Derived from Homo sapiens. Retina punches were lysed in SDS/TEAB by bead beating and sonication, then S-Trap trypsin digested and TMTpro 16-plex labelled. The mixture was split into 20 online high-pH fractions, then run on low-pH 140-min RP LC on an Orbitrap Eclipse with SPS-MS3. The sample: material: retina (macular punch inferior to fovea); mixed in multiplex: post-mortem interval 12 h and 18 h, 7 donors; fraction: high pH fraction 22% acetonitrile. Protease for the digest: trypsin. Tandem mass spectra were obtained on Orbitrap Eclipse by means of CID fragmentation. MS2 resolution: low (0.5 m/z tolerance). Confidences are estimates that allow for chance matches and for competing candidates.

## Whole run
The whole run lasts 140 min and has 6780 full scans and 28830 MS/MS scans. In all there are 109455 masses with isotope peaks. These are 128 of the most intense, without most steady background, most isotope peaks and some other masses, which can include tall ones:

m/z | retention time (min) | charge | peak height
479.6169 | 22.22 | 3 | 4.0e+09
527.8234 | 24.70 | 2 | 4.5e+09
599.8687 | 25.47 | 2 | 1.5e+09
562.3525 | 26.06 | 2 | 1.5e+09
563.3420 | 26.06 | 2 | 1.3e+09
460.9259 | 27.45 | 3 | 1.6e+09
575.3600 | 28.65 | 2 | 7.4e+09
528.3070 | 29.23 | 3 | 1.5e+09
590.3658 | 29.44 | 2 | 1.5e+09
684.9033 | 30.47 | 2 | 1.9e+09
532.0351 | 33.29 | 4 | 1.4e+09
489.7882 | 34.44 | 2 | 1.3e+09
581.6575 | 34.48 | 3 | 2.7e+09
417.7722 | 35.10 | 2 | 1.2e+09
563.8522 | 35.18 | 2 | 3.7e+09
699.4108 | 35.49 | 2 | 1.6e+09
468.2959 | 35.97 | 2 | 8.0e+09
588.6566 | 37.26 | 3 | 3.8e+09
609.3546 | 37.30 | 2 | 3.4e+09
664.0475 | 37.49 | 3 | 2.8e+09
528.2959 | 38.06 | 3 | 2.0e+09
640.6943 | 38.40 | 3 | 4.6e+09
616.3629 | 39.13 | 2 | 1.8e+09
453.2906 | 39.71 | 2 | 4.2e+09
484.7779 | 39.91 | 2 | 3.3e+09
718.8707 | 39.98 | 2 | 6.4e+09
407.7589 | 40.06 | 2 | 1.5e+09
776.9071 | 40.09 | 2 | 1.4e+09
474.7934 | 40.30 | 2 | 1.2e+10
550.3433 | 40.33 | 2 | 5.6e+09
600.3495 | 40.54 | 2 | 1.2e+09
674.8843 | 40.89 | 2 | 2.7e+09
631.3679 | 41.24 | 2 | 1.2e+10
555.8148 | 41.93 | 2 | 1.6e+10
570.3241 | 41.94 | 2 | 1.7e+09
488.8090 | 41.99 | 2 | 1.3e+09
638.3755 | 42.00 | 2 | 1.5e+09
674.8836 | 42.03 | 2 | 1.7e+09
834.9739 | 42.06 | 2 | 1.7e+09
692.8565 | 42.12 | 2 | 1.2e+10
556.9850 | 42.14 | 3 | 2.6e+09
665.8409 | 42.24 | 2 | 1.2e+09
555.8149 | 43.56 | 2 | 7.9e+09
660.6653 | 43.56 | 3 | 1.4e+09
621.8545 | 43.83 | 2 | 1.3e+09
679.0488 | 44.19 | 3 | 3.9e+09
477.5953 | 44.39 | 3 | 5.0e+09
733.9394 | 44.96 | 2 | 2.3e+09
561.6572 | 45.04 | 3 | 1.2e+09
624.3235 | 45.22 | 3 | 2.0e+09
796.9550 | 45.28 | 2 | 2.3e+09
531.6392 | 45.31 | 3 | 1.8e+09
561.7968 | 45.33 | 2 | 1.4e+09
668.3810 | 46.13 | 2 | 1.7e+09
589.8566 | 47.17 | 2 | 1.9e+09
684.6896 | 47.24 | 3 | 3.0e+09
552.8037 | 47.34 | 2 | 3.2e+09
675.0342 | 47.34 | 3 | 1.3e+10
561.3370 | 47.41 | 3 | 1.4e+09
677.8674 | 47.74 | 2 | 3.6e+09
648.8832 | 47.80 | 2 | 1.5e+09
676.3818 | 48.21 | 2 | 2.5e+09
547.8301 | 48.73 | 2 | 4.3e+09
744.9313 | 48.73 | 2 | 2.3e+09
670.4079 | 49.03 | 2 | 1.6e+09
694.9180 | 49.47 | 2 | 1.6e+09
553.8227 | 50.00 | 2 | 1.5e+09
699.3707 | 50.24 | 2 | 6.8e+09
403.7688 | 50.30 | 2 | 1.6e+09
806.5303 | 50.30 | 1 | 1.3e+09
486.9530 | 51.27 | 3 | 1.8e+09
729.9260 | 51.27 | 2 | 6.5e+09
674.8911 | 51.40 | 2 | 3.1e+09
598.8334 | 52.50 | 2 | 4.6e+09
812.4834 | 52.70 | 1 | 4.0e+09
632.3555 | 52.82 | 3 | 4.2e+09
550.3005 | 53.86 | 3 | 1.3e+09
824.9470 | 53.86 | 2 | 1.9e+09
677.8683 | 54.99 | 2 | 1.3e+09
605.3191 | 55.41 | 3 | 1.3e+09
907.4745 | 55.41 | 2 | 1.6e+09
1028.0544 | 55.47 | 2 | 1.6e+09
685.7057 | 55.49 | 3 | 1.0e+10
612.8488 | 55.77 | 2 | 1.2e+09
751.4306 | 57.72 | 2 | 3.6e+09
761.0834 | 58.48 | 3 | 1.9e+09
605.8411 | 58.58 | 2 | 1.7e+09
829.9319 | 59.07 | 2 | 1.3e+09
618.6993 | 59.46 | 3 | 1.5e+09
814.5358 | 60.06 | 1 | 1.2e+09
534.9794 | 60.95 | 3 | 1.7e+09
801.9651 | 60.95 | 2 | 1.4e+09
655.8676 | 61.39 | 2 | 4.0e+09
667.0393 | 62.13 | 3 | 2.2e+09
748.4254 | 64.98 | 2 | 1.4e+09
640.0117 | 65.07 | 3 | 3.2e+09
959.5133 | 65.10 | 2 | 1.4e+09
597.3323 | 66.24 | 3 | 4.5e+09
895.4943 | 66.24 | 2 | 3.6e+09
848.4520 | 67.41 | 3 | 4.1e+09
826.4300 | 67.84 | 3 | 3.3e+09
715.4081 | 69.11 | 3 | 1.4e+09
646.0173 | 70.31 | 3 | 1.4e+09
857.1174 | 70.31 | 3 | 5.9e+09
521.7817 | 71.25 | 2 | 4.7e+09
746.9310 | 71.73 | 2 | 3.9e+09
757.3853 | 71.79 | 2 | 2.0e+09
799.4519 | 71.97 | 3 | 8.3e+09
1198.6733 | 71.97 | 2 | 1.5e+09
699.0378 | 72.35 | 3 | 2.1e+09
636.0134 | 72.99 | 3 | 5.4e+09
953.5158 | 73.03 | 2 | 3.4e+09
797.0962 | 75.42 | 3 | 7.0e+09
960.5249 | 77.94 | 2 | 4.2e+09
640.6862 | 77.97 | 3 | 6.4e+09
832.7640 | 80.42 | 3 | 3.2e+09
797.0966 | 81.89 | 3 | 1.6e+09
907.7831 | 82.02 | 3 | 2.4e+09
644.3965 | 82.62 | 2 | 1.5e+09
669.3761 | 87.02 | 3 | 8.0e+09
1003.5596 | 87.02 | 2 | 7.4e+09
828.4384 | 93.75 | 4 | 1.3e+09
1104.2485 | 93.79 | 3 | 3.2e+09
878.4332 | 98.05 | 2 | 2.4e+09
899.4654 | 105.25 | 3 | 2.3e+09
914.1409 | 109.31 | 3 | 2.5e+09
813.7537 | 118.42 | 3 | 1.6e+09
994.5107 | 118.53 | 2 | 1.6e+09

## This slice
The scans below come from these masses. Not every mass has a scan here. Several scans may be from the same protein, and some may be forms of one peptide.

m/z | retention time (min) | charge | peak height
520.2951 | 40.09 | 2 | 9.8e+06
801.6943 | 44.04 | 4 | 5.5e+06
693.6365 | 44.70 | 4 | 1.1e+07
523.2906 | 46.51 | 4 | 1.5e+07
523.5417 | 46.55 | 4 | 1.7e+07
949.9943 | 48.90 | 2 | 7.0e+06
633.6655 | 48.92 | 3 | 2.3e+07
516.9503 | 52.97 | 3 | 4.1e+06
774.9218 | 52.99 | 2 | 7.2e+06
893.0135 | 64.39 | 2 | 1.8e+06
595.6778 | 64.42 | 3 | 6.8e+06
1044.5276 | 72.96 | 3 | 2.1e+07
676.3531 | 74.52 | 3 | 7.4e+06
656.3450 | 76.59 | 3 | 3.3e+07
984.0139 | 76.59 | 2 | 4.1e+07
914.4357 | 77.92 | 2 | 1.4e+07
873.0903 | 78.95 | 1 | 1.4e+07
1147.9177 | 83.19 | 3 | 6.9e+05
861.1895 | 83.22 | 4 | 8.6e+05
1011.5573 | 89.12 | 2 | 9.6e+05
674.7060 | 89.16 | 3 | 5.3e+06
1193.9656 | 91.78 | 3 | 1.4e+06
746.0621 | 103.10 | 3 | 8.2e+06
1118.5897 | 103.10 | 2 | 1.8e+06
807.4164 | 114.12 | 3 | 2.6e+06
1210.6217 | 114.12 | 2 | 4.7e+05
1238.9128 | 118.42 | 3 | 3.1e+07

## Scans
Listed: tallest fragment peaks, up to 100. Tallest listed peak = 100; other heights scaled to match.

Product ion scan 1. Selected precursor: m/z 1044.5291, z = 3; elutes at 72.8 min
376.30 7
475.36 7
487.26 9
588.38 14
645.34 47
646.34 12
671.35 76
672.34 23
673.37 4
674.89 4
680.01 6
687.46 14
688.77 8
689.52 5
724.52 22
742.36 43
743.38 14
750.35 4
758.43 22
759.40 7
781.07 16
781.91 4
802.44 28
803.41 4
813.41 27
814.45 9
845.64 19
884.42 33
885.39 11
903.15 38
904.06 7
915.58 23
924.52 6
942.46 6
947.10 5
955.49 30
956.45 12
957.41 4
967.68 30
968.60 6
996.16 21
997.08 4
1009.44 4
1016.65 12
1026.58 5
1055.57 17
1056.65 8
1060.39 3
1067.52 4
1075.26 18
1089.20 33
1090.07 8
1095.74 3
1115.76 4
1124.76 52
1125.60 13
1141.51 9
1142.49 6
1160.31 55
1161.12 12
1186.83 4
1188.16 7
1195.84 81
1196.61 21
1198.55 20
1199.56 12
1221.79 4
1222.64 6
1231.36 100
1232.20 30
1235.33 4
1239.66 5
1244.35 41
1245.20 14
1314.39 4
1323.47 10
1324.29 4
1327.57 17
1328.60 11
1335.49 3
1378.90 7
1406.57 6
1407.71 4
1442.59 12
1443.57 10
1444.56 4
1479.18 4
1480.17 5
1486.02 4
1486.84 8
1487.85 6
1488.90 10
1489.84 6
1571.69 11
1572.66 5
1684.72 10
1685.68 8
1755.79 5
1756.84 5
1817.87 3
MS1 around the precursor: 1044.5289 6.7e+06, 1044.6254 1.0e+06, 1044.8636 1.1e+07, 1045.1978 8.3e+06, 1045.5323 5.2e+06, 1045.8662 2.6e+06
First choice: [TMTpro]-AGPDLPSLPSHALEDEGWAAAAPSPGSAR (prob. 99%)
Matched peaks: 376.30 is b1, 487.26 is y5, 645.34 is b4, 646.34 is b4 13C, 671.35 is y7, 672.34 is y7 13C, 724.52 is b12(2+), 742.36 is y8, 743.38 is y8 13C, 758.43 is b5, 759.40 is b5 13C, 781.07 is b13(2+), 813.41 is y9, 814.45 is y9 13C, 845.64 is b14(2+), 884.42 is y10, 885.39 is y10 13C, 903.15 is b15(2+), 924.52 is b7-18, 942.46 is b7, 947.10 is y19(2+), 955.49 is y11, 956.45 is y11 13C, 967.68 is b16(2+), 996.16 is b17(2+), 1055.57 is b8, 1056.65 is b8 13C, 1089.20 is b18(2+), 1095.74 is y22(2+), 1124.76 is b19(2+), 1141.51 is y12, 1142.49 is y12 13C, 1160.31 is b20(2+), 1195.84 is b21(2+), 1198.55 is y13, 1199.56 is y13 13C, 1231.36 is b22(2+), 1239.66 is b10, 1244.35 is y25(2+), 1323.47 is b24(2+), 1327.57 is y14, 1328.60 is y14 13C, 1378.90 is y28(2+), 1442.59 is y15, 1443.57 is y15 13C, 1479.18 is b28(2+), 1571.69 is y16, 1572.66 is y16 13C, 1684.72 is y17, 1685.68 is y17 13C, 1755.79 is y18, 1756.84 is y18 13C

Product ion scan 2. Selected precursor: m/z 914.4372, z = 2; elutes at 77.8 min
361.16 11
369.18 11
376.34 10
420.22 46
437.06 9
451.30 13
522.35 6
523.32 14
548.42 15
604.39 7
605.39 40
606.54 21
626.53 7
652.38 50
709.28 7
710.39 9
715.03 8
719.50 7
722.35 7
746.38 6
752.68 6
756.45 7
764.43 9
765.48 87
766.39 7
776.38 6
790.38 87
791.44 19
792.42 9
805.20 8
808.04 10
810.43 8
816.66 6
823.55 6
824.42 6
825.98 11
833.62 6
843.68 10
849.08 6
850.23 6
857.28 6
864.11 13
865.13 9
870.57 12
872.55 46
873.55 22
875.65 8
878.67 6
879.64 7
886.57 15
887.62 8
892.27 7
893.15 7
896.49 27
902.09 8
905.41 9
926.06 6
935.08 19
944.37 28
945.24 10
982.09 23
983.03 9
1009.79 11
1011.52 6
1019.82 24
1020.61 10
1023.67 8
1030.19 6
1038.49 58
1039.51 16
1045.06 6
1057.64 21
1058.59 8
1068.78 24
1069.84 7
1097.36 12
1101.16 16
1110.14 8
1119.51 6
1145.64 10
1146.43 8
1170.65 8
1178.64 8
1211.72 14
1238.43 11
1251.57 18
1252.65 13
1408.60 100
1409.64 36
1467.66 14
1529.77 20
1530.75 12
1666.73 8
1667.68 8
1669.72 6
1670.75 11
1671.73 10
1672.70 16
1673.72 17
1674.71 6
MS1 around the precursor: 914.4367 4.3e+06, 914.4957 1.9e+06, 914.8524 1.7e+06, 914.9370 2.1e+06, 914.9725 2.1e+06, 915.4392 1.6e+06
First choice: [TMTpro]-N[Deamidated]GTMTIDWNEWR (prob. 98%)
Matched peaks: 361.16 is y2, 420.22 is b1, 604.39 is y4, 709.28 is b4, 790.38 is y5, 791.44 is y5 13C, 810.43 is b5, 1038.49 is b7, 1039.51 is b7 13C, 1119.51 is y8, 1408.60 is y11, 1409.64 is y11 13C, 1467.66 is b10

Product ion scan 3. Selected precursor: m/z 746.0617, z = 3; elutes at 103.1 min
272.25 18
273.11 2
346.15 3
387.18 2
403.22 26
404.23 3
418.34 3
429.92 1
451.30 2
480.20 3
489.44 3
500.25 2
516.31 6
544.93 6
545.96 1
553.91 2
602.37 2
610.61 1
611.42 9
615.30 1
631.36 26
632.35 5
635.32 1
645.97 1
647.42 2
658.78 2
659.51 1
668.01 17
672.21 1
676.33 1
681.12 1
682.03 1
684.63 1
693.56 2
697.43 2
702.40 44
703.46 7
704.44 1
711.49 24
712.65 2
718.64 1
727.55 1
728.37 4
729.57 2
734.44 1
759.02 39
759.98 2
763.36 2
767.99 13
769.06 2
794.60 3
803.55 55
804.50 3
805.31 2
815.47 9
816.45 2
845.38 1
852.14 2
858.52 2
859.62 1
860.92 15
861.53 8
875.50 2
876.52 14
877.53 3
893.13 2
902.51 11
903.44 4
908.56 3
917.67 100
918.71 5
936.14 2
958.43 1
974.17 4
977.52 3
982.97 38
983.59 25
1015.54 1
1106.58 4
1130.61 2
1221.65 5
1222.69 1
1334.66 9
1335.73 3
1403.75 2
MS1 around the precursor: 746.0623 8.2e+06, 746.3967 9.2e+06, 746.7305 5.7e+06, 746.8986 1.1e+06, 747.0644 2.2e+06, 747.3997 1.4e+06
First choice: [TMTpro]-IEESITEDLSLADLMPR (prob. 99%)
Matched peaks: 272.25 is y2, 403.22 is y3, 404.23 is y3 13C, 418.34 is b1, 516.31 is y4, 611.42 is b8(2+), 631.36 is y5, 632.35 is y5 13C, 668.01 is b9(2+), 702.40 is y6, 703.46 is y6 13C, 711.49 is b10(2+), 728.37 is y13-18(2+), 759.02 is b11-18(2+), 767.99 is b11(2+), 794.60 is b12-18(2+), 803.55 is b12(2+), 815.47 is y7, 816.45 is y7 13C, 860.92 is b13(2+), 876.52 is b5, 877.53 is b5 13C, 902.51 is y8, 903.44 is y8 13C, 908.56 is b14-18(2+), 917.67 is b14(2+), 974.17 is b15-18(2+), 977.52 is b6, 982.97 is b15(2+), 1106.58 is b7, 1130.61 is y10, 1221.65 is b8, 1222.69 is b8 13C, 1334.66 is b9, 1335.73 is b9 13C

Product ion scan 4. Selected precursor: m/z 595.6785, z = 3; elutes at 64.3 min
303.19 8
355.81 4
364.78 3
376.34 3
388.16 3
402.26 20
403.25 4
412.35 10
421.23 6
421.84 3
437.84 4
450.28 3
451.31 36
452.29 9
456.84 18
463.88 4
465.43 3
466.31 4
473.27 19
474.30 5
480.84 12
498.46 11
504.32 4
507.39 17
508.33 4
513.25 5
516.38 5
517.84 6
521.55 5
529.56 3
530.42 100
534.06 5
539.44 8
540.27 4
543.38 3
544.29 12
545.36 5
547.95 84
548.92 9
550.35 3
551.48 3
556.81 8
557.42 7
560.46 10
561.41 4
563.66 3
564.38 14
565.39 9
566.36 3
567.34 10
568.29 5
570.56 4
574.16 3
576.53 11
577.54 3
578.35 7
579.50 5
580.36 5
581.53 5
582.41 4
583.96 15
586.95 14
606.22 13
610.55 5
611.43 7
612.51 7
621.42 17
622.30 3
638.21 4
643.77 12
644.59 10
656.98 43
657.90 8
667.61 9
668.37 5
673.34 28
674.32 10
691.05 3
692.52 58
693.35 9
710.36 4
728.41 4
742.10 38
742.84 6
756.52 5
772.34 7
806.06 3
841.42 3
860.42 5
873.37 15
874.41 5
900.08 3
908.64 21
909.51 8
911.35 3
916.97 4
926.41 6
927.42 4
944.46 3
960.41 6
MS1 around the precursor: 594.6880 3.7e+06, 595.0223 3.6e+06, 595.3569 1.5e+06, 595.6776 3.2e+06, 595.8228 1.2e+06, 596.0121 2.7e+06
First choice: [TMTpro]-APPASLATVEAAVQR (prob. 99%)
Matched peaks: 303.19 is y2, 402.26 is y3, 403.25 is y3 13C, 456.84 is b7(2+), 473.27 is y4 or b2, 498.46 is b8-18(2+), 507.39 is b8(2+), 544.29 is y5, 545.36 is y5 13C, 547.95 is b9-18(2+), 621.42 is b10(2+), 656.98 is y13(2+) or b11(2+), 673.34 is y6, 674.32 is y6 13C, 692.52 is b12(2+), 710.36 is b5-18, 728.41 is b5, 742.10 is b13(2+), 772.34 is y7, 841.42 is b6, 873.37 is y8, 874.41 is y8 13C, 944.46 is y9

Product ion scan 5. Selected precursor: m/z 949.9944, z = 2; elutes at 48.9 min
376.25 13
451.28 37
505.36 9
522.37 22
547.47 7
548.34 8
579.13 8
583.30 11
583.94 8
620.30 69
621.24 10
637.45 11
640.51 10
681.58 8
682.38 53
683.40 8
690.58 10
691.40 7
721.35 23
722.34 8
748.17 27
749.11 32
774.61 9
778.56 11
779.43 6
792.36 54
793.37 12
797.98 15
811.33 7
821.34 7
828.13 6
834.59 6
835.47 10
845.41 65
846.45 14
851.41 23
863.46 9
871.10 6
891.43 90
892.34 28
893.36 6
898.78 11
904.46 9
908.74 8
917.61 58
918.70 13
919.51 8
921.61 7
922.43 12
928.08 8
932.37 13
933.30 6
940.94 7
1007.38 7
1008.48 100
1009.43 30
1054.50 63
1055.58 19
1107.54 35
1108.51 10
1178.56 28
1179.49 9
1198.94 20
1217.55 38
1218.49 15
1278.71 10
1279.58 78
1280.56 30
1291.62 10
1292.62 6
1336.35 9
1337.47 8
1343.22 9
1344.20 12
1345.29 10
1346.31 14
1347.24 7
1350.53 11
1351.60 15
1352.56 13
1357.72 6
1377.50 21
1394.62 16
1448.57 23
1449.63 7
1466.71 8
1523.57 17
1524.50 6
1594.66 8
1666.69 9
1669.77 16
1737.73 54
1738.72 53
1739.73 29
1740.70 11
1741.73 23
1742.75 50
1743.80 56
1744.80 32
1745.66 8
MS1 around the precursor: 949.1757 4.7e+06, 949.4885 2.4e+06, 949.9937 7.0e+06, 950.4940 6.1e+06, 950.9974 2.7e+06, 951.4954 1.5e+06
First choice: [TMTpro]-AEDTAVYYC[Carbamidomethyl]AK[TMTpro] (prob. 99%)
Matched peaks: 376.25 is b1, 451.28 is y1, 522.37 is y2, 620.30 is b3, 621.24 is b3 13C, 640.51 is y8(2+), 682.38 is y3, 683.40 is y3 13C, 721.35 is b4, 722.34 is b4 13C, 792.36 is b5, 793.37 is b5 13C, 845.41 is y4, 846.45 is y4 13C, 863.46 is a6, 891.43 is b6, 892.34 is b6 13C, 940.94 is parent-18(2+), 1008.48 is y5, 1009.43 is y5 13C, 1054.50 is b7, 1055.58 is b7 13C, 1107.54 is y6, 1108.51 is y6 13C, 1178.56 is y7, 1179.49 is y7 13C, 1217.55 is b8, 1218.49 is b8 13C, 1279.58 is y8, 1280.56 is y8 13C, 1377.50 is b9, 1394.62 is y9, 1448.57 is b10, 1449.63 is b10 13C, 1523.57 is y10, 1524.50 is y10 13C

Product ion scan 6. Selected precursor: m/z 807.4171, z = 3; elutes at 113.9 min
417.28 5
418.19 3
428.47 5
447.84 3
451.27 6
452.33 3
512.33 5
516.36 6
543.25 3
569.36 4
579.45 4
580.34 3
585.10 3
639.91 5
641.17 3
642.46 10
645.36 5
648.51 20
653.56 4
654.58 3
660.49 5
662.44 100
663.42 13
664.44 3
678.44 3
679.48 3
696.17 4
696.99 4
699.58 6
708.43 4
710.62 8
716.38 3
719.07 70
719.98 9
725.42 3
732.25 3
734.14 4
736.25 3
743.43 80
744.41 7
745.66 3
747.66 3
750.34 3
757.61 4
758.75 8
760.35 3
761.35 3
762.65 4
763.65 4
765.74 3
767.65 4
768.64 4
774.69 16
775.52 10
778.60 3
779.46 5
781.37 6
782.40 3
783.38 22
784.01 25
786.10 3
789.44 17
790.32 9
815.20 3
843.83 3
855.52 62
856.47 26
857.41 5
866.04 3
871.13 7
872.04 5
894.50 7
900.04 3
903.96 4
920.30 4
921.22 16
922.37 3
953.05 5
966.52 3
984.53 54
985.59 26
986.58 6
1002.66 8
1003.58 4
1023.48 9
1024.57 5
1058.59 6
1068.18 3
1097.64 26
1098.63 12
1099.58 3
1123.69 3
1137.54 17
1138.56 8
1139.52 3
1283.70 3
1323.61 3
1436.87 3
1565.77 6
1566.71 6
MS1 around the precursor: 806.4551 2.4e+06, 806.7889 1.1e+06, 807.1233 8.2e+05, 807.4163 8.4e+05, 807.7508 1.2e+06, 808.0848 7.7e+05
First choice: [TMTpro]-SMEELENWLEPIEVELR (prob. 99%)
Matched peaks: 417.28 is y3, 516.36 is y4, 642.46 is y10(2+), 645.36 is y5, 662.44 is b8(2+), 719.07 is b9(2+), 781.37 is b4, 782.40 is b4 13C, 783.38 is b10(2+), 855.52 is y7, 856.47 is y7 13C, 894.50 is b5, 984.53 is y8, 985.59 is y8 13C, 1023.48 is b6, 1024.57 is b6 13C, 1097.64 is y9, 1098.63 is y9 13C, 1137.54 is b7, 1138.56 is b7 13C, 1283.70 is y10, 1323.61 is b8, 1565.77 is b10, 1566.71 is b10 13C

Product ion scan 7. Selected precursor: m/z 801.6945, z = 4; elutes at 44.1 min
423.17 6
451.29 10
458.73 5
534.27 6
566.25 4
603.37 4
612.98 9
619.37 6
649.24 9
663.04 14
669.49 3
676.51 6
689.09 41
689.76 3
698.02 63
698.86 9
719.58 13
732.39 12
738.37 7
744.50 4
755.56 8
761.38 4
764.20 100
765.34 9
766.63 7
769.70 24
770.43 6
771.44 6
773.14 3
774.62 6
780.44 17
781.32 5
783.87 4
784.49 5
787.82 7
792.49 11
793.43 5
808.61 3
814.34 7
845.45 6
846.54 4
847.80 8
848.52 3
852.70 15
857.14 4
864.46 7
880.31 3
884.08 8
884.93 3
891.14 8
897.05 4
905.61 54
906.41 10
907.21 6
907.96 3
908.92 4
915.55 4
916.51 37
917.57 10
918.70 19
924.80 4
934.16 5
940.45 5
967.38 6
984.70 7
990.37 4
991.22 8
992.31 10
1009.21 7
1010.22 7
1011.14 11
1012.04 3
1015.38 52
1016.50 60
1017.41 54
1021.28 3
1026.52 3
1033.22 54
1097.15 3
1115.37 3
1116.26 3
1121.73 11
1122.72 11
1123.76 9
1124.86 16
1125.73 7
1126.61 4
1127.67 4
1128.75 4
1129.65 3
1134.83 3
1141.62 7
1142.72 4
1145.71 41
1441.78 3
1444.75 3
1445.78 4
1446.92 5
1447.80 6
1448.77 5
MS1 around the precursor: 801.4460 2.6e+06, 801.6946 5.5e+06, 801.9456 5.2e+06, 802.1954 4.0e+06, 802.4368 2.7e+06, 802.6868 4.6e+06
First choice: [TMTpro]-NDDDQK[TMTpro]IEQDGIK[TMTpro]PEDK[TMTpro] (prob. 98%)
Matched peaks: 451.29 is y1, 534.27 is b2, 566.25 is y2, 612.98 is y5(2+), 649.24 is b3, 663.04 is b6(2+), 698.02 is y7(2+), 719.58 is b7(2+), 755.56 is y8(2+), 764.20 is b4, 765.34 is b4 13C, 792.49 is y4, 793.43 is y4 13C, 852.70 is y14(3+), 884.08 is y10(2+), 891.14 is y15(3+), 905.61 is b10(2+), 918.70 is b16(3+)

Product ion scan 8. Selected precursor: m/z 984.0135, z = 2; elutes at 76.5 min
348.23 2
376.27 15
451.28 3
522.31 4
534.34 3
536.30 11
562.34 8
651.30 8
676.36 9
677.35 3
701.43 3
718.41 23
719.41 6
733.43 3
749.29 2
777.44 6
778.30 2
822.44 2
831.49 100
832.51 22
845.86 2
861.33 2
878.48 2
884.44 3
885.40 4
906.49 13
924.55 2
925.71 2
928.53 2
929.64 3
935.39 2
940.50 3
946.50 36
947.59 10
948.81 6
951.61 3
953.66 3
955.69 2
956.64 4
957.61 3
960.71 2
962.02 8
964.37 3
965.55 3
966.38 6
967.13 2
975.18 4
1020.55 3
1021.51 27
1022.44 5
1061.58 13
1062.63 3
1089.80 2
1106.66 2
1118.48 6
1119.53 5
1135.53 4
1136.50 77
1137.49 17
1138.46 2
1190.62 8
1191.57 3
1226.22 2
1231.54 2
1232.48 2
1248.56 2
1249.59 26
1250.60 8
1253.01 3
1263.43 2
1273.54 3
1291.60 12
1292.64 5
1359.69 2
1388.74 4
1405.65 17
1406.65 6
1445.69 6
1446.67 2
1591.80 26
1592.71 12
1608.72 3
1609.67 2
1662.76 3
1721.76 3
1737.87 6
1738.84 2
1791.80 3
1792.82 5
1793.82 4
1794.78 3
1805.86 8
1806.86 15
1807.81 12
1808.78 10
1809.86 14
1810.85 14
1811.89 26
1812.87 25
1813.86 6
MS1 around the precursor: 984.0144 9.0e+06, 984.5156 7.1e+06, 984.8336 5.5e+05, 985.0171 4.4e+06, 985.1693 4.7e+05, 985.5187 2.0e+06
First choice: [TMTpro]-AWNTEDDLPVYLAR (prob. 99%)
Matched peaks: 348.23 is a1, 376.27 is b1, 522.31 is y4, 534.34 is a2, 562.34 is b2, 676.36 is b3, 677.35 is b3 13C, 701.43 is y6-17, 718.41 is y6, 719.41 is y6 13C, 777.44 is b4, 778.30 is b4 13C, 831.49 is y7, 832.51 is y7 13C, 878.48 is a5, 906.49 is b5, 928.53 is y8-18, 946.50 is y8, 947.59 is y8 13C, 1021.51 is b6, 1022.44 is b6 13C, 1061.58 is y9, 1062.63 is y9 13C, 1118.48 is b7-18, 1136.50 is b7, 1137.49 is b7 13C, 1190.62 is y10, 1191.57 is y10 13C, 1231.54 is b8-18, 1249.59 is b8, 1250.60 is b8 13C, 1273.54 is y11-18, 1291.60 is y11, 1292.64 is y11 13C, 1388.74 is y12-17, 1405.65 is y12, 1406.65 is y12 13C, 1445.69 is b10, 1446.67 is b10 13C, 1591.80 is y13, 1592.71 is y13 13C, 1608.72 is b11, 1609.67 is b11 13C, 1721.76 is b12, 1792.82 is b13, 1793.82 is b13 13C

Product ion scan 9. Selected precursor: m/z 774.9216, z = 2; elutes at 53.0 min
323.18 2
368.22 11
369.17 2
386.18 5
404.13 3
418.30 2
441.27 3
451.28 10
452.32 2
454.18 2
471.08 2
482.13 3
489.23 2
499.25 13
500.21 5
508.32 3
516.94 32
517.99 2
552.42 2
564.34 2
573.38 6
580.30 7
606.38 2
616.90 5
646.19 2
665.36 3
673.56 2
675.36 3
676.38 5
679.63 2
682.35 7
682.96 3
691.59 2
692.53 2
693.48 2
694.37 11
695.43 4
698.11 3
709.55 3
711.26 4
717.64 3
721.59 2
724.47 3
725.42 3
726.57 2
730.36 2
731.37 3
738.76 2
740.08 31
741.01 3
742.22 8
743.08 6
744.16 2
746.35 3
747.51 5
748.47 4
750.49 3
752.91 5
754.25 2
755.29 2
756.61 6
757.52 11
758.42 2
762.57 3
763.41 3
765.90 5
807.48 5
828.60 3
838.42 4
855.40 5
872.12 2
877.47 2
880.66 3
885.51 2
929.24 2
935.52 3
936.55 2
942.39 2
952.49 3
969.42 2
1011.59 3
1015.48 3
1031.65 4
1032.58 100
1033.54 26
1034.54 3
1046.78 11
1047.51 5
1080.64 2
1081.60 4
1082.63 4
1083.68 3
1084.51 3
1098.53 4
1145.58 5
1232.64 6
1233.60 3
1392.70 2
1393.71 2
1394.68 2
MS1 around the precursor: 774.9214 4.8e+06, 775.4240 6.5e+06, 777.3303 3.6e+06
First choice: NAMSLPQLNEK[TMTpro] (prob. 99%)
Matched peaks: 386.18 is b4-18, 404.13 is b4, 451.28 is y1, 452.32 is y1 13C, 489.23 is a5, 499.25 is b5-18, 516.94 is y6(2+), 580.30 is y2, 676.38 is y3-18, 694.37 is y3, 695.43 is y3 13C, 742.22 is b7, 807.48 is y4, 838.42 is b8-17, 855.40 is b8, 935.52 is y5, 936.55 is y5 13C, 952.49 is b9-17, 969.42 is b9, 1032.58 is y6, 1033.54 is y6 13C, 1098.53 is b10, 1145.58 is y7, 1232.64 is y8, 1233.60 is y8 13C

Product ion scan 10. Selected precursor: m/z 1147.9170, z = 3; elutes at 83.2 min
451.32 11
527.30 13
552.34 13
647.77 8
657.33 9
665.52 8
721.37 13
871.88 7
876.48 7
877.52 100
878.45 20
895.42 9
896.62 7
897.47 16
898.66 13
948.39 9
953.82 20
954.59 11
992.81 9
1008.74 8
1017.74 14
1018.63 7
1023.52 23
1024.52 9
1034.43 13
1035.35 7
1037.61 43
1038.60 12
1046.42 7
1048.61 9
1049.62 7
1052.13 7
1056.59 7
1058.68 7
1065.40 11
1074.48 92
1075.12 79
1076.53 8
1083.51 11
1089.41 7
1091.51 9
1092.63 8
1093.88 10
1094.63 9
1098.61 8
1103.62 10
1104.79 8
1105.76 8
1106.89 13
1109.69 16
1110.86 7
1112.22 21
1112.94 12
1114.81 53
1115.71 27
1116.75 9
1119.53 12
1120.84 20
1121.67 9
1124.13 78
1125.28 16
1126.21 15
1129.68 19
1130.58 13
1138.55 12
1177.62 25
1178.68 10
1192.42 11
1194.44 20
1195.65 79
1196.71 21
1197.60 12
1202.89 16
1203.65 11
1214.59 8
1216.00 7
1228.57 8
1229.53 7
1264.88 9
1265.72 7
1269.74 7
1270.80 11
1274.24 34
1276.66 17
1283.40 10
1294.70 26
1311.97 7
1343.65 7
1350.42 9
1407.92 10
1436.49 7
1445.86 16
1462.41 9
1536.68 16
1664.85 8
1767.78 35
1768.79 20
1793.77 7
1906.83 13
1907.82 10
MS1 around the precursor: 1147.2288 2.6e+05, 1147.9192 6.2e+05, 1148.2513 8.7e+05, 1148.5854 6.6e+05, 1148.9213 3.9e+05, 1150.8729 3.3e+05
First choice: [TMTpro]-SSLESSGADPDWQELQIVGTC[Carbamidomethyl]PDITK[TMTpro] (prob. 99%)
Matched peaks: 451.32 is y1, 552.34 is y2, 665.52 is y3, 721.37 is b4, 877.52 is y5, 878.45 is y5 13C, 895.42 is b6, 897.47 is b14(2+), 953.82 is y14(2+) or b15(2+), 1023.52 is b8, 1024.52 is b8 13C, 1037.61 is y6, 1038.60 is y6 13C, 1046.42 is y15(2+), 1074.48 is b17(2+), 1124.13 is b18(2+), 1138.55 is b9 or y7, 1177.62 is y8-18, 1178.68 is y8-18 13C, 1195.65 is y8, 1196.71 is y8 13C, 1274.24 is y20(2+), 1276.66 is y9-18, 1283.40 is b21(2+), 1294.70 is y9, 1407.92 is y10, 1445.86 is b24(2+), 1536.68 is b12, 1664.85 is b13, 1793.77 is b14, 1906.83 is b15, 1907.82 is b15 13C

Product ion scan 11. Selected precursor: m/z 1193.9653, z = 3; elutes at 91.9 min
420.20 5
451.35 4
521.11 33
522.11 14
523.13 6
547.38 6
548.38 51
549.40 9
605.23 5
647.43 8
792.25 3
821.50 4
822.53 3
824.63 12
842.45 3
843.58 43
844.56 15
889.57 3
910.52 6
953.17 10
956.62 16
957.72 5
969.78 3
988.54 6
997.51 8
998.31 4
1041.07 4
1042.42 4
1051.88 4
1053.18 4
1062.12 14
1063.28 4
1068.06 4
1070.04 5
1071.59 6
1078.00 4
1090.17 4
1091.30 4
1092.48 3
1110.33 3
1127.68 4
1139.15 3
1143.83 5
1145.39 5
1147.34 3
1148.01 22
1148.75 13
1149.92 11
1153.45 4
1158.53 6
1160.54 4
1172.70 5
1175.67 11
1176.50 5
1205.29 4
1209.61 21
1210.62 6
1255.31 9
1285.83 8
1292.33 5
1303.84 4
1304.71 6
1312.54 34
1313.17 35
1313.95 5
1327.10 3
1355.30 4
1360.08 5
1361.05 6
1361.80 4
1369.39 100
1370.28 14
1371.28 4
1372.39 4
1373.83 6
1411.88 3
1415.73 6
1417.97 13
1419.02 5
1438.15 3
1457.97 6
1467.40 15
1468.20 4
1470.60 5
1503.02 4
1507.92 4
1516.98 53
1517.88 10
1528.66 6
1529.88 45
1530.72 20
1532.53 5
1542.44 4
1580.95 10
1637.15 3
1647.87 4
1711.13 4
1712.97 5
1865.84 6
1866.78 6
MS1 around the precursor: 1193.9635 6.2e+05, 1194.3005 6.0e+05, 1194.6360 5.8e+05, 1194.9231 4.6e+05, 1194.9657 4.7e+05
First choice: [TMTpro]-N[Deamidated]GAAGPHSPDPLLDEQAFGDLTDLPVVPK[TMTpro] (prob. 95%)
Matched peaks: 420.20 is b1, 451.35 is y1, 548.38 is y2, 549.40 is y2 13C, 647.43 is y3, 824.63 is b14(2+), 843.58 is y5, 844.56 is y5 13C, 910.52 is b7, 953.17 is b16(2+), 956.62 is y6, 957.72 is y6 13C, 988.54 is b17(2+), 997.51 is b8, 998.31 is b8 13C, 1062.12 is b18(2+), 1071.59 is y7, 1148.01 is b20(2+), 1172.70 is y8, 1209.61 is b10, 1210.62 is b10 13C, 1255.31 is b22(2+), 1285.83 is y9, 1292.33 is y21(2+), 1312.54 is b23(2+), 1369.39 is b24(2+), 1417.97 is b25(2+), 1457.97 is y11, 1467.40 is b26(2+), 1516.98 is y26(2+) or b27(2+), 1580.95 is y28(2+), 1647.87 is b14

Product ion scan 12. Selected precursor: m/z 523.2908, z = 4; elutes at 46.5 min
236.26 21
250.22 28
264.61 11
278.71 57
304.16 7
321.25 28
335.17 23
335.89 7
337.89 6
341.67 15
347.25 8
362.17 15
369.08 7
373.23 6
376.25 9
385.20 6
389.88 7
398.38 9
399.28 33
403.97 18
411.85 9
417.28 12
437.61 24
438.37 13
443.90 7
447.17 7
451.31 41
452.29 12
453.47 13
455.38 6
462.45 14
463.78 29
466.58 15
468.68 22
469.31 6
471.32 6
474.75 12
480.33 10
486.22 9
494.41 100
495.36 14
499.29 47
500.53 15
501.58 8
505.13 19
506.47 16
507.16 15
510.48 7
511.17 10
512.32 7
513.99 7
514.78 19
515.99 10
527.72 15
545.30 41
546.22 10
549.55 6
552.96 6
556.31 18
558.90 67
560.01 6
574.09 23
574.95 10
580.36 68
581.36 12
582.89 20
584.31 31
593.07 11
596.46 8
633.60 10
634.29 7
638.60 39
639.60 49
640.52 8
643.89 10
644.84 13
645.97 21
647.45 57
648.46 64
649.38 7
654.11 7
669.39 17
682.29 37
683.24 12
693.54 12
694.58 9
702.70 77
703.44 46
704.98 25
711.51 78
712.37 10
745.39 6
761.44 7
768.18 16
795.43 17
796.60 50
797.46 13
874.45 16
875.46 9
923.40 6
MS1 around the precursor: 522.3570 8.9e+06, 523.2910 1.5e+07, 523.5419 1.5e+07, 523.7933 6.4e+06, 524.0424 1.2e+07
First choice: [TMTpro]-GHGLQEQLQLHQLER (prob. 99%)
Matched peaks: 250.22 is b2(2+), 278.71 is b3(2+), 304.16 is y2, 335.17 is b4(2+), 362.17 is b1, 399.28 is b5(2+), 417.28 is y3, 462.45 is y7(2+), 463.78 is b6(2+), 471.32 is a2, 499.29 is b2, 527.72 is b7(2+), 545.30 is y4, 546.22 is y4 13C, 556.31 is b3, 558.90 is b12(3+), 582.89 is y9(2+), 584.31 is b8(2+), 639.60 is b14(3+) or b9-18(2+), 647.45 is y10(2+), 648.46 is b9(2+), 669.39 is b4, 682.29 is y5, 683.24 is y5 13C, 704.98 is b10(2+), 711.51 is y11(2+), 768.18 is y12(2+), 795.43 is y6, 796.60 is y13(2+), 923.40 is y7

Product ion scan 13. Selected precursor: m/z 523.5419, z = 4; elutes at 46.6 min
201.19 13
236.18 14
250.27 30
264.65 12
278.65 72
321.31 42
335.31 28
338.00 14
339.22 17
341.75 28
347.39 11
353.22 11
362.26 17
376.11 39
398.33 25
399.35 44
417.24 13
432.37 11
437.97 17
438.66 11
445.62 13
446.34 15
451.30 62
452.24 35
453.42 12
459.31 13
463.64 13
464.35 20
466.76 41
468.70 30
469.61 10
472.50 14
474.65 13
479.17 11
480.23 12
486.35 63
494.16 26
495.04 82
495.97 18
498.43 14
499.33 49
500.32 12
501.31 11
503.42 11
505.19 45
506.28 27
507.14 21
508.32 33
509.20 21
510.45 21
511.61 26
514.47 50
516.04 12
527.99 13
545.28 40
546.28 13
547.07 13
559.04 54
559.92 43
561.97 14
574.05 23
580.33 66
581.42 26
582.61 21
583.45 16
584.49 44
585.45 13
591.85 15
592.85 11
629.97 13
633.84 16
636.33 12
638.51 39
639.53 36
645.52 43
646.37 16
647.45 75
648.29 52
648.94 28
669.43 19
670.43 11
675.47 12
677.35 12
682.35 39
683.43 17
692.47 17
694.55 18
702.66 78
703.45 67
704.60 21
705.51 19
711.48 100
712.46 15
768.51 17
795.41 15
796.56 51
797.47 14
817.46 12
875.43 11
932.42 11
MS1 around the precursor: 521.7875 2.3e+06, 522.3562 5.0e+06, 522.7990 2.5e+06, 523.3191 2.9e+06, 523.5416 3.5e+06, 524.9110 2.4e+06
First choice: [TMTpro]-GHGLQEQLQLHQLER picked at isotope +1 (prob. 99%)
Matched peaks: 250.27 is b2(2+), 278.65 is b3(2+), 335.31 is b4(2+), 362.26 is b1, 399.35 is b5(2+), 417.24 is y3, 499.33 is b2, 500.32 is b2 13C, 527.99 is b7(2+), 545.28 is y4, 546.28 is y4 13C, 584.49 is b8(2+), 647.45 is y10(2+), 669.43 is b4, 670.43 is b4 13C, 682.35 is y5, 683.43 is y5 13C, 711.48 is y11(2+), 795.41 is y6, 796.56 is y13(2+)

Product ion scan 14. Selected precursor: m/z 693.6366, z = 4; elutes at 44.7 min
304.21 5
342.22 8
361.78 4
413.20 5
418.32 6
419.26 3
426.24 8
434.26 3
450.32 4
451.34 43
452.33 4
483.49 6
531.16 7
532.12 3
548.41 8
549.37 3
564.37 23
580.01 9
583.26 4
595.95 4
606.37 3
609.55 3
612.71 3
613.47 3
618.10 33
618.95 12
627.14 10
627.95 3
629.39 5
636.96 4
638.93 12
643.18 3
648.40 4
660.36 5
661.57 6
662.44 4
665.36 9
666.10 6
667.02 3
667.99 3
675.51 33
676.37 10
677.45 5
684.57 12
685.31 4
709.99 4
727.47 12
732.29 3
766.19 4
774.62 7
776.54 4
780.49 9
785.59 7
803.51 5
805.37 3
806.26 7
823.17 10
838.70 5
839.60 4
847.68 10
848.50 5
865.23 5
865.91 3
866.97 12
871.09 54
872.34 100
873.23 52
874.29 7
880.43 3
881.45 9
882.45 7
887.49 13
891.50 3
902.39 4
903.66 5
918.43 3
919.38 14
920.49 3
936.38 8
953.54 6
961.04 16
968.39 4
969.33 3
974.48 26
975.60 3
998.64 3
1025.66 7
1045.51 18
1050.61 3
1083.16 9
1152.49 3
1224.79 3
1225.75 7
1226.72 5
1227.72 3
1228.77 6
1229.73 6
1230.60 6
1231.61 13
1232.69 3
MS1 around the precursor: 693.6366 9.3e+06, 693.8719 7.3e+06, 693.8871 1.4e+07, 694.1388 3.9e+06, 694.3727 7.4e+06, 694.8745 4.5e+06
First choice: [TMTpro]-ITEQPLK[TMTpro]EEEDEDRK[TMTpro] (prob. 99%)
Matched peaks: 418.32 is b1, 451.34 is y1, 452.33 is y1 13C, 548.41 is y6(2+), 648.40 is b3, 776.54 is b4, 961.04 is b11(2+), 1083.16 is b13(2+)

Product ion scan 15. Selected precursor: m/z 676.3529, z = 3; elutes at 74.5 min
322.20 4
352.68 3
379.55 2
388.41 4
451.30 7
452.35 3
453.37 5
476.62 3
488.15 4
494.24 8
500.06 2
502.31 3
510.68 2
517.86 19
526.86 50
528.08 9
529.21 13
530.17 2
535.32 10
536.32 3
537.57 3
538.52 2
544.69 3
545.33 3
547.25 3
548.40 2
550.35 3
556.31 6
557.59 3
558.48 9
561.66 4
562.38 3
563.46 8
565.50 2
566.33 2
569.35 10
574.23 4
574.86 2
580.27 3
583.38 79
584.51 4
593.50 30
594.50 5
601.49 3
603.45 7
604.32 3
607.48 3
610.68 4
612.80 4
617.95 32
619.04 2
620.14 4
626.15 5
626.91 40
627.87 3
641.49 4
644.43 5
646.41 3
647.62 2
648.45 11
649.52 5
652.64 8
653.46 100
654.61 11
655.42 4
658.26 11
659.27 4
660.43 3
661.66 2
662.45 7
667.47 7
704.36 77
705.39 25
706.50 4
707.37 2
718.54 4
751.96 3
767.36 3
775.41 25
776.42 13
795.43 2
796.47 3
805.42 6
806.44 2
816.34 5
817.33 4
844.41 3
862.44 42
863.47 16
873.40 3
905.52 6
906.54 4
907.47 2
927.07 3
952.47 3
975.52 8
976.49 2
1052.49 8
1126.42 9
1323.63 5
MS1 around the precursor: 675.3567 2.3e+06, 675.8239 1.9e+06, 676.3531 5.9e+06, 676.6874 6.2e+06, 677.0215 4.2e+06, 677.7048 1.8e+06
First choice: [TMTpro]-ADLTAEM[Oxidation]ISAPLGDFR (prob. 99%)
Matched peaks: 322.20 is y2, 494.24 is y4, 526.86 is b7(2+), 583.38 is b8(2+), 617.95 is b9-18(2+), 626.91 is b9(2+), 653.46 is b10-18(2+), 704.36 is y6, 775.41 is y7, 862.44 is y8, 863.47 is y8 13C, 905.52 is b6, 906.54 is b6 13C, 975.52 is y9, 976.49 is y9 13C, 1052.49 is b7, 1323.63 is b10

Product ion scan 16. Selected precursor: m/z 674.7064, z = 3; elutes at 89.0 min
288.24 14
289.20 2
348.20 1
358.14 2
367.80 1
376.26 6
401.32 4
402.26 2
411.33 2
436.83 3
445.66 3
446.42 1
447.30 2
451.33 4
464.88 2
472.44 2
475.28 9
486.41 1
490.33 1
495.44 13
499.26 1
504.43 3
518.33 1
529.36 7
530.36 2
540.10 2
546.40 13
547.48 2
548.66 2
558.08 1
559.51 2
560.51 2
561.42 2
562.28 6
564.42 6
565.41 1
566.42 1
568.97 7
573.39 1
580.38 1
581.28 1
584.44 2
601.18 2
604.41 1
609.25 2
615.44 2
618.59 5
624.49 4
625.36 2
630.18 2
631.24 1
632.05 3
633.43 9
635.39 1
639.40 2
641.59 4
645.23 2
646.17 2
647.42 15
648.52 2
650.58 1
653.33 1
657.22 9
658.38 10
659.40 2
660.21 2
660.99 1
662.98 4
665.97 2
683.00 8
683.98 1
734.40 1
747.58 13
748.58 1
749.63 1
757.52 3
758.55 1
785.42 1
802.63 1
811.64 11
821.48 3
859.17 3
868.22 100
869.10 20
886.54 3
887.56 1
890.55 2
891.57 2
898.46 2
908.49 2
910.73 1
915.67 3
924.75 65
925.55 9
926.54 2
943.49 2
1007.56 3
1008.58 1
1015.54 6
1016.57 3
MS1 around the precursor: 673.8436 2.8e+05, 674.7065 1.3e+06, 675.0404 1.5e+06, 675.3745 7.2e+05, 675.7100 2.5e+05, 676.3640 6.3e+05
First choice: [TMTpro]-TSALGSSVEEVEQLIR (prob. 99%)
Matched peaks: 288.24 is y2, 401.32 is y3, 402.26 is y3 13C, 475.28 is b2-18, 495.44 is b8-18(2+), 504.43 is b8(2+), 529.36 is y4, 530.36 is y4 13C, 546.40 is b3-18, 547.48 is b3-18 13C, 564.42 is b3, 565.41 is b3 13C, 568.97 is b9(2+), 633.43 is b10(2+), 658.38 is y5, 683.00 is b11(2+), 747.58 is b12(2+), 757.52 is y6, 758.55 is y6 13C, 811.64 is b13(2+), 821.48 is b6, 868.22 is b14(2+), 886.54 is y7, 887.56 is y7 13C, 890.55 is b7-18, 924.75 is b15(2+), 1007.56 is b8, 1008.58 is b8 13C, 1015.54 is y8, 1016.57 is y8 13C

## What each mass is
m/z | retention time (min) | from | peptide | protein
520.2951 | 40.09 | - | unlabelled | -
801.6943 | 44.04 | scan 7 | [TMTpro]-NDDDQK[TMTpro]IEQDGIK[TMTpro]PEDK[TMTpro] | GAP43
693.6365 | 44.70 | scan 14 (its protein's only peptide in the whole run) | [TMTpro]-ITEQPLK[TMTpro]EEEDEDRK[TMTpro] | ERMN (rests on one peptide)
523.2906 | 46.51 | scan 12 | [TMTpro]-GHGLQEQLQLHQLER | SPTBN5
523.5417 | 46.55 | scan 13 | [TMTpro]-GHGLQEQLQLHQLER picked at isotope +1 | SPTBN5
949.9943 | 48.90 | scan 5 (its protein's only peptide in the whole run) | [TMTpro]-AEDTAVYYC[Carbamidomethyl]AK[TMTpro] | IGHV3-30-5 (or a close relative) (rests on one peptide)
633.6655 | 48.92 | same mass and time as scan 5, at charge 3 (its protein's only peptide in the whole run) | [TMTpro]-AEDTAVYYC[Carbamidomethyl]AK[TMTpro] | IGHV3-30-5 (or a close relative) (rests on one peptide)
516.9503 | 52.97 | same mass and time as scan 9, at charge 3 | NAMSLPQLNEK[TMTpro] | CDC42EP4
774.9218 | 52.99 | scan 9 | NAMSLPQLNEK[TMTpro] | CDC42EP4
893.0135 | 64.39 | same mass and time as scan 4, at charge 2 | [TMTpro]-APPASLATVEAAVQR | SPTBN5
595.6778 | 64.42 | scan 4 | [TMTpro]-APPASLATVEAAVQR | SPTBN5
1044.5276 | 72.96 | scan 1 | [TMTpro]-AGPDLPSLPSHALEDEGWAAAAPSPGSAR | CDC42EP4
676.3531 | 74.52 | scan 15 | [TMTpro]-ADLTAEM[Oxidation]ISAPLGDFR | CDC42EP4
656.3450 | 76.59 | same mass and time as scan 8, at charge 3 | [TMTpro]-AWNTEDDLPVYLAR | CRMP1
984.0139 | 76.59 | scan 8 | [TMTpro]-AWNTEDDLPVYLAR | CRMP1
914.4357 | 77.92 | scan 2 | [TMTpro]-N[Deamidated]GTMTIDWNEWR | SLC25A25
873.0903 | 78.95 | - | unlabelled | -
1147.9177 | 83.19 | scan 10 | [TMTpro]-SSLESSGADPDWQELQIVGTC[Carbamidomethyl]PDITK[TMTpro] | LENG8
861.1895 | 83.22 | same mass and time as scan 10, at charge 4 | [TMTpro]-SSLESSGADPDWQELQIVGTC[Carbamidomethyl]PDITK[TMTpro] | LENG8
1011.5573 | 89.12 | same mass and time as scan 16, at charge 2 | [TMTpro]-TSALGSSVEEVEQLIR | SPTBN5
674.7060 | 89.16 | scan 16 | [TMTpro]-TSALGSSVEEVEQLIR | SPTBN5
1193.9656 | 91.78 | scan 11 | [TMTpro]-N[Deamidated]GAAGPHSPDPLLDEQAFGDLTDLPVVPK[TMTpro] | CDC42EP4
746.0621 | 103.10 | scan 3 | [TMTpro]-IEESITEDLSLADLMPR | MTREX
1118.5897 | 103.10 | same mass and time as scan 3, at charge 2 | [TMTpro]-IEESITEDLSLADLMPR | MTREX
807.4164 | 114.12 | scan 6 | [TMTpro]-SMEELENWLEPIEVELR | SPTBN5
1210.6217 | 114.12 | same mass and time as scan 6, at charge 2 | [TMTpro]-SMEELENWLEPIEVELR | SPTBN5
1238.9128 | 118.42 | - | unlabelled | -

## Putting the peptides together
- Scans 1, 9, 11 and 15: 4 peptides of Cdc42 effector protein 4 (CDC42EP4, Q9H3Q1). These scans cover residues 20-35, 115-125, 167-195 and 269-297 of its 356 residues.
- Scans 4, 6, 12, 13 and 16: 4 peptides of Spectrin beta chain, non-erythrocytic 5 (SPTBN5, Q9NRC6). These scans cover residues 454-468, 2074-2089, 2795-2811 and 3098-3112 of its 3674 residues.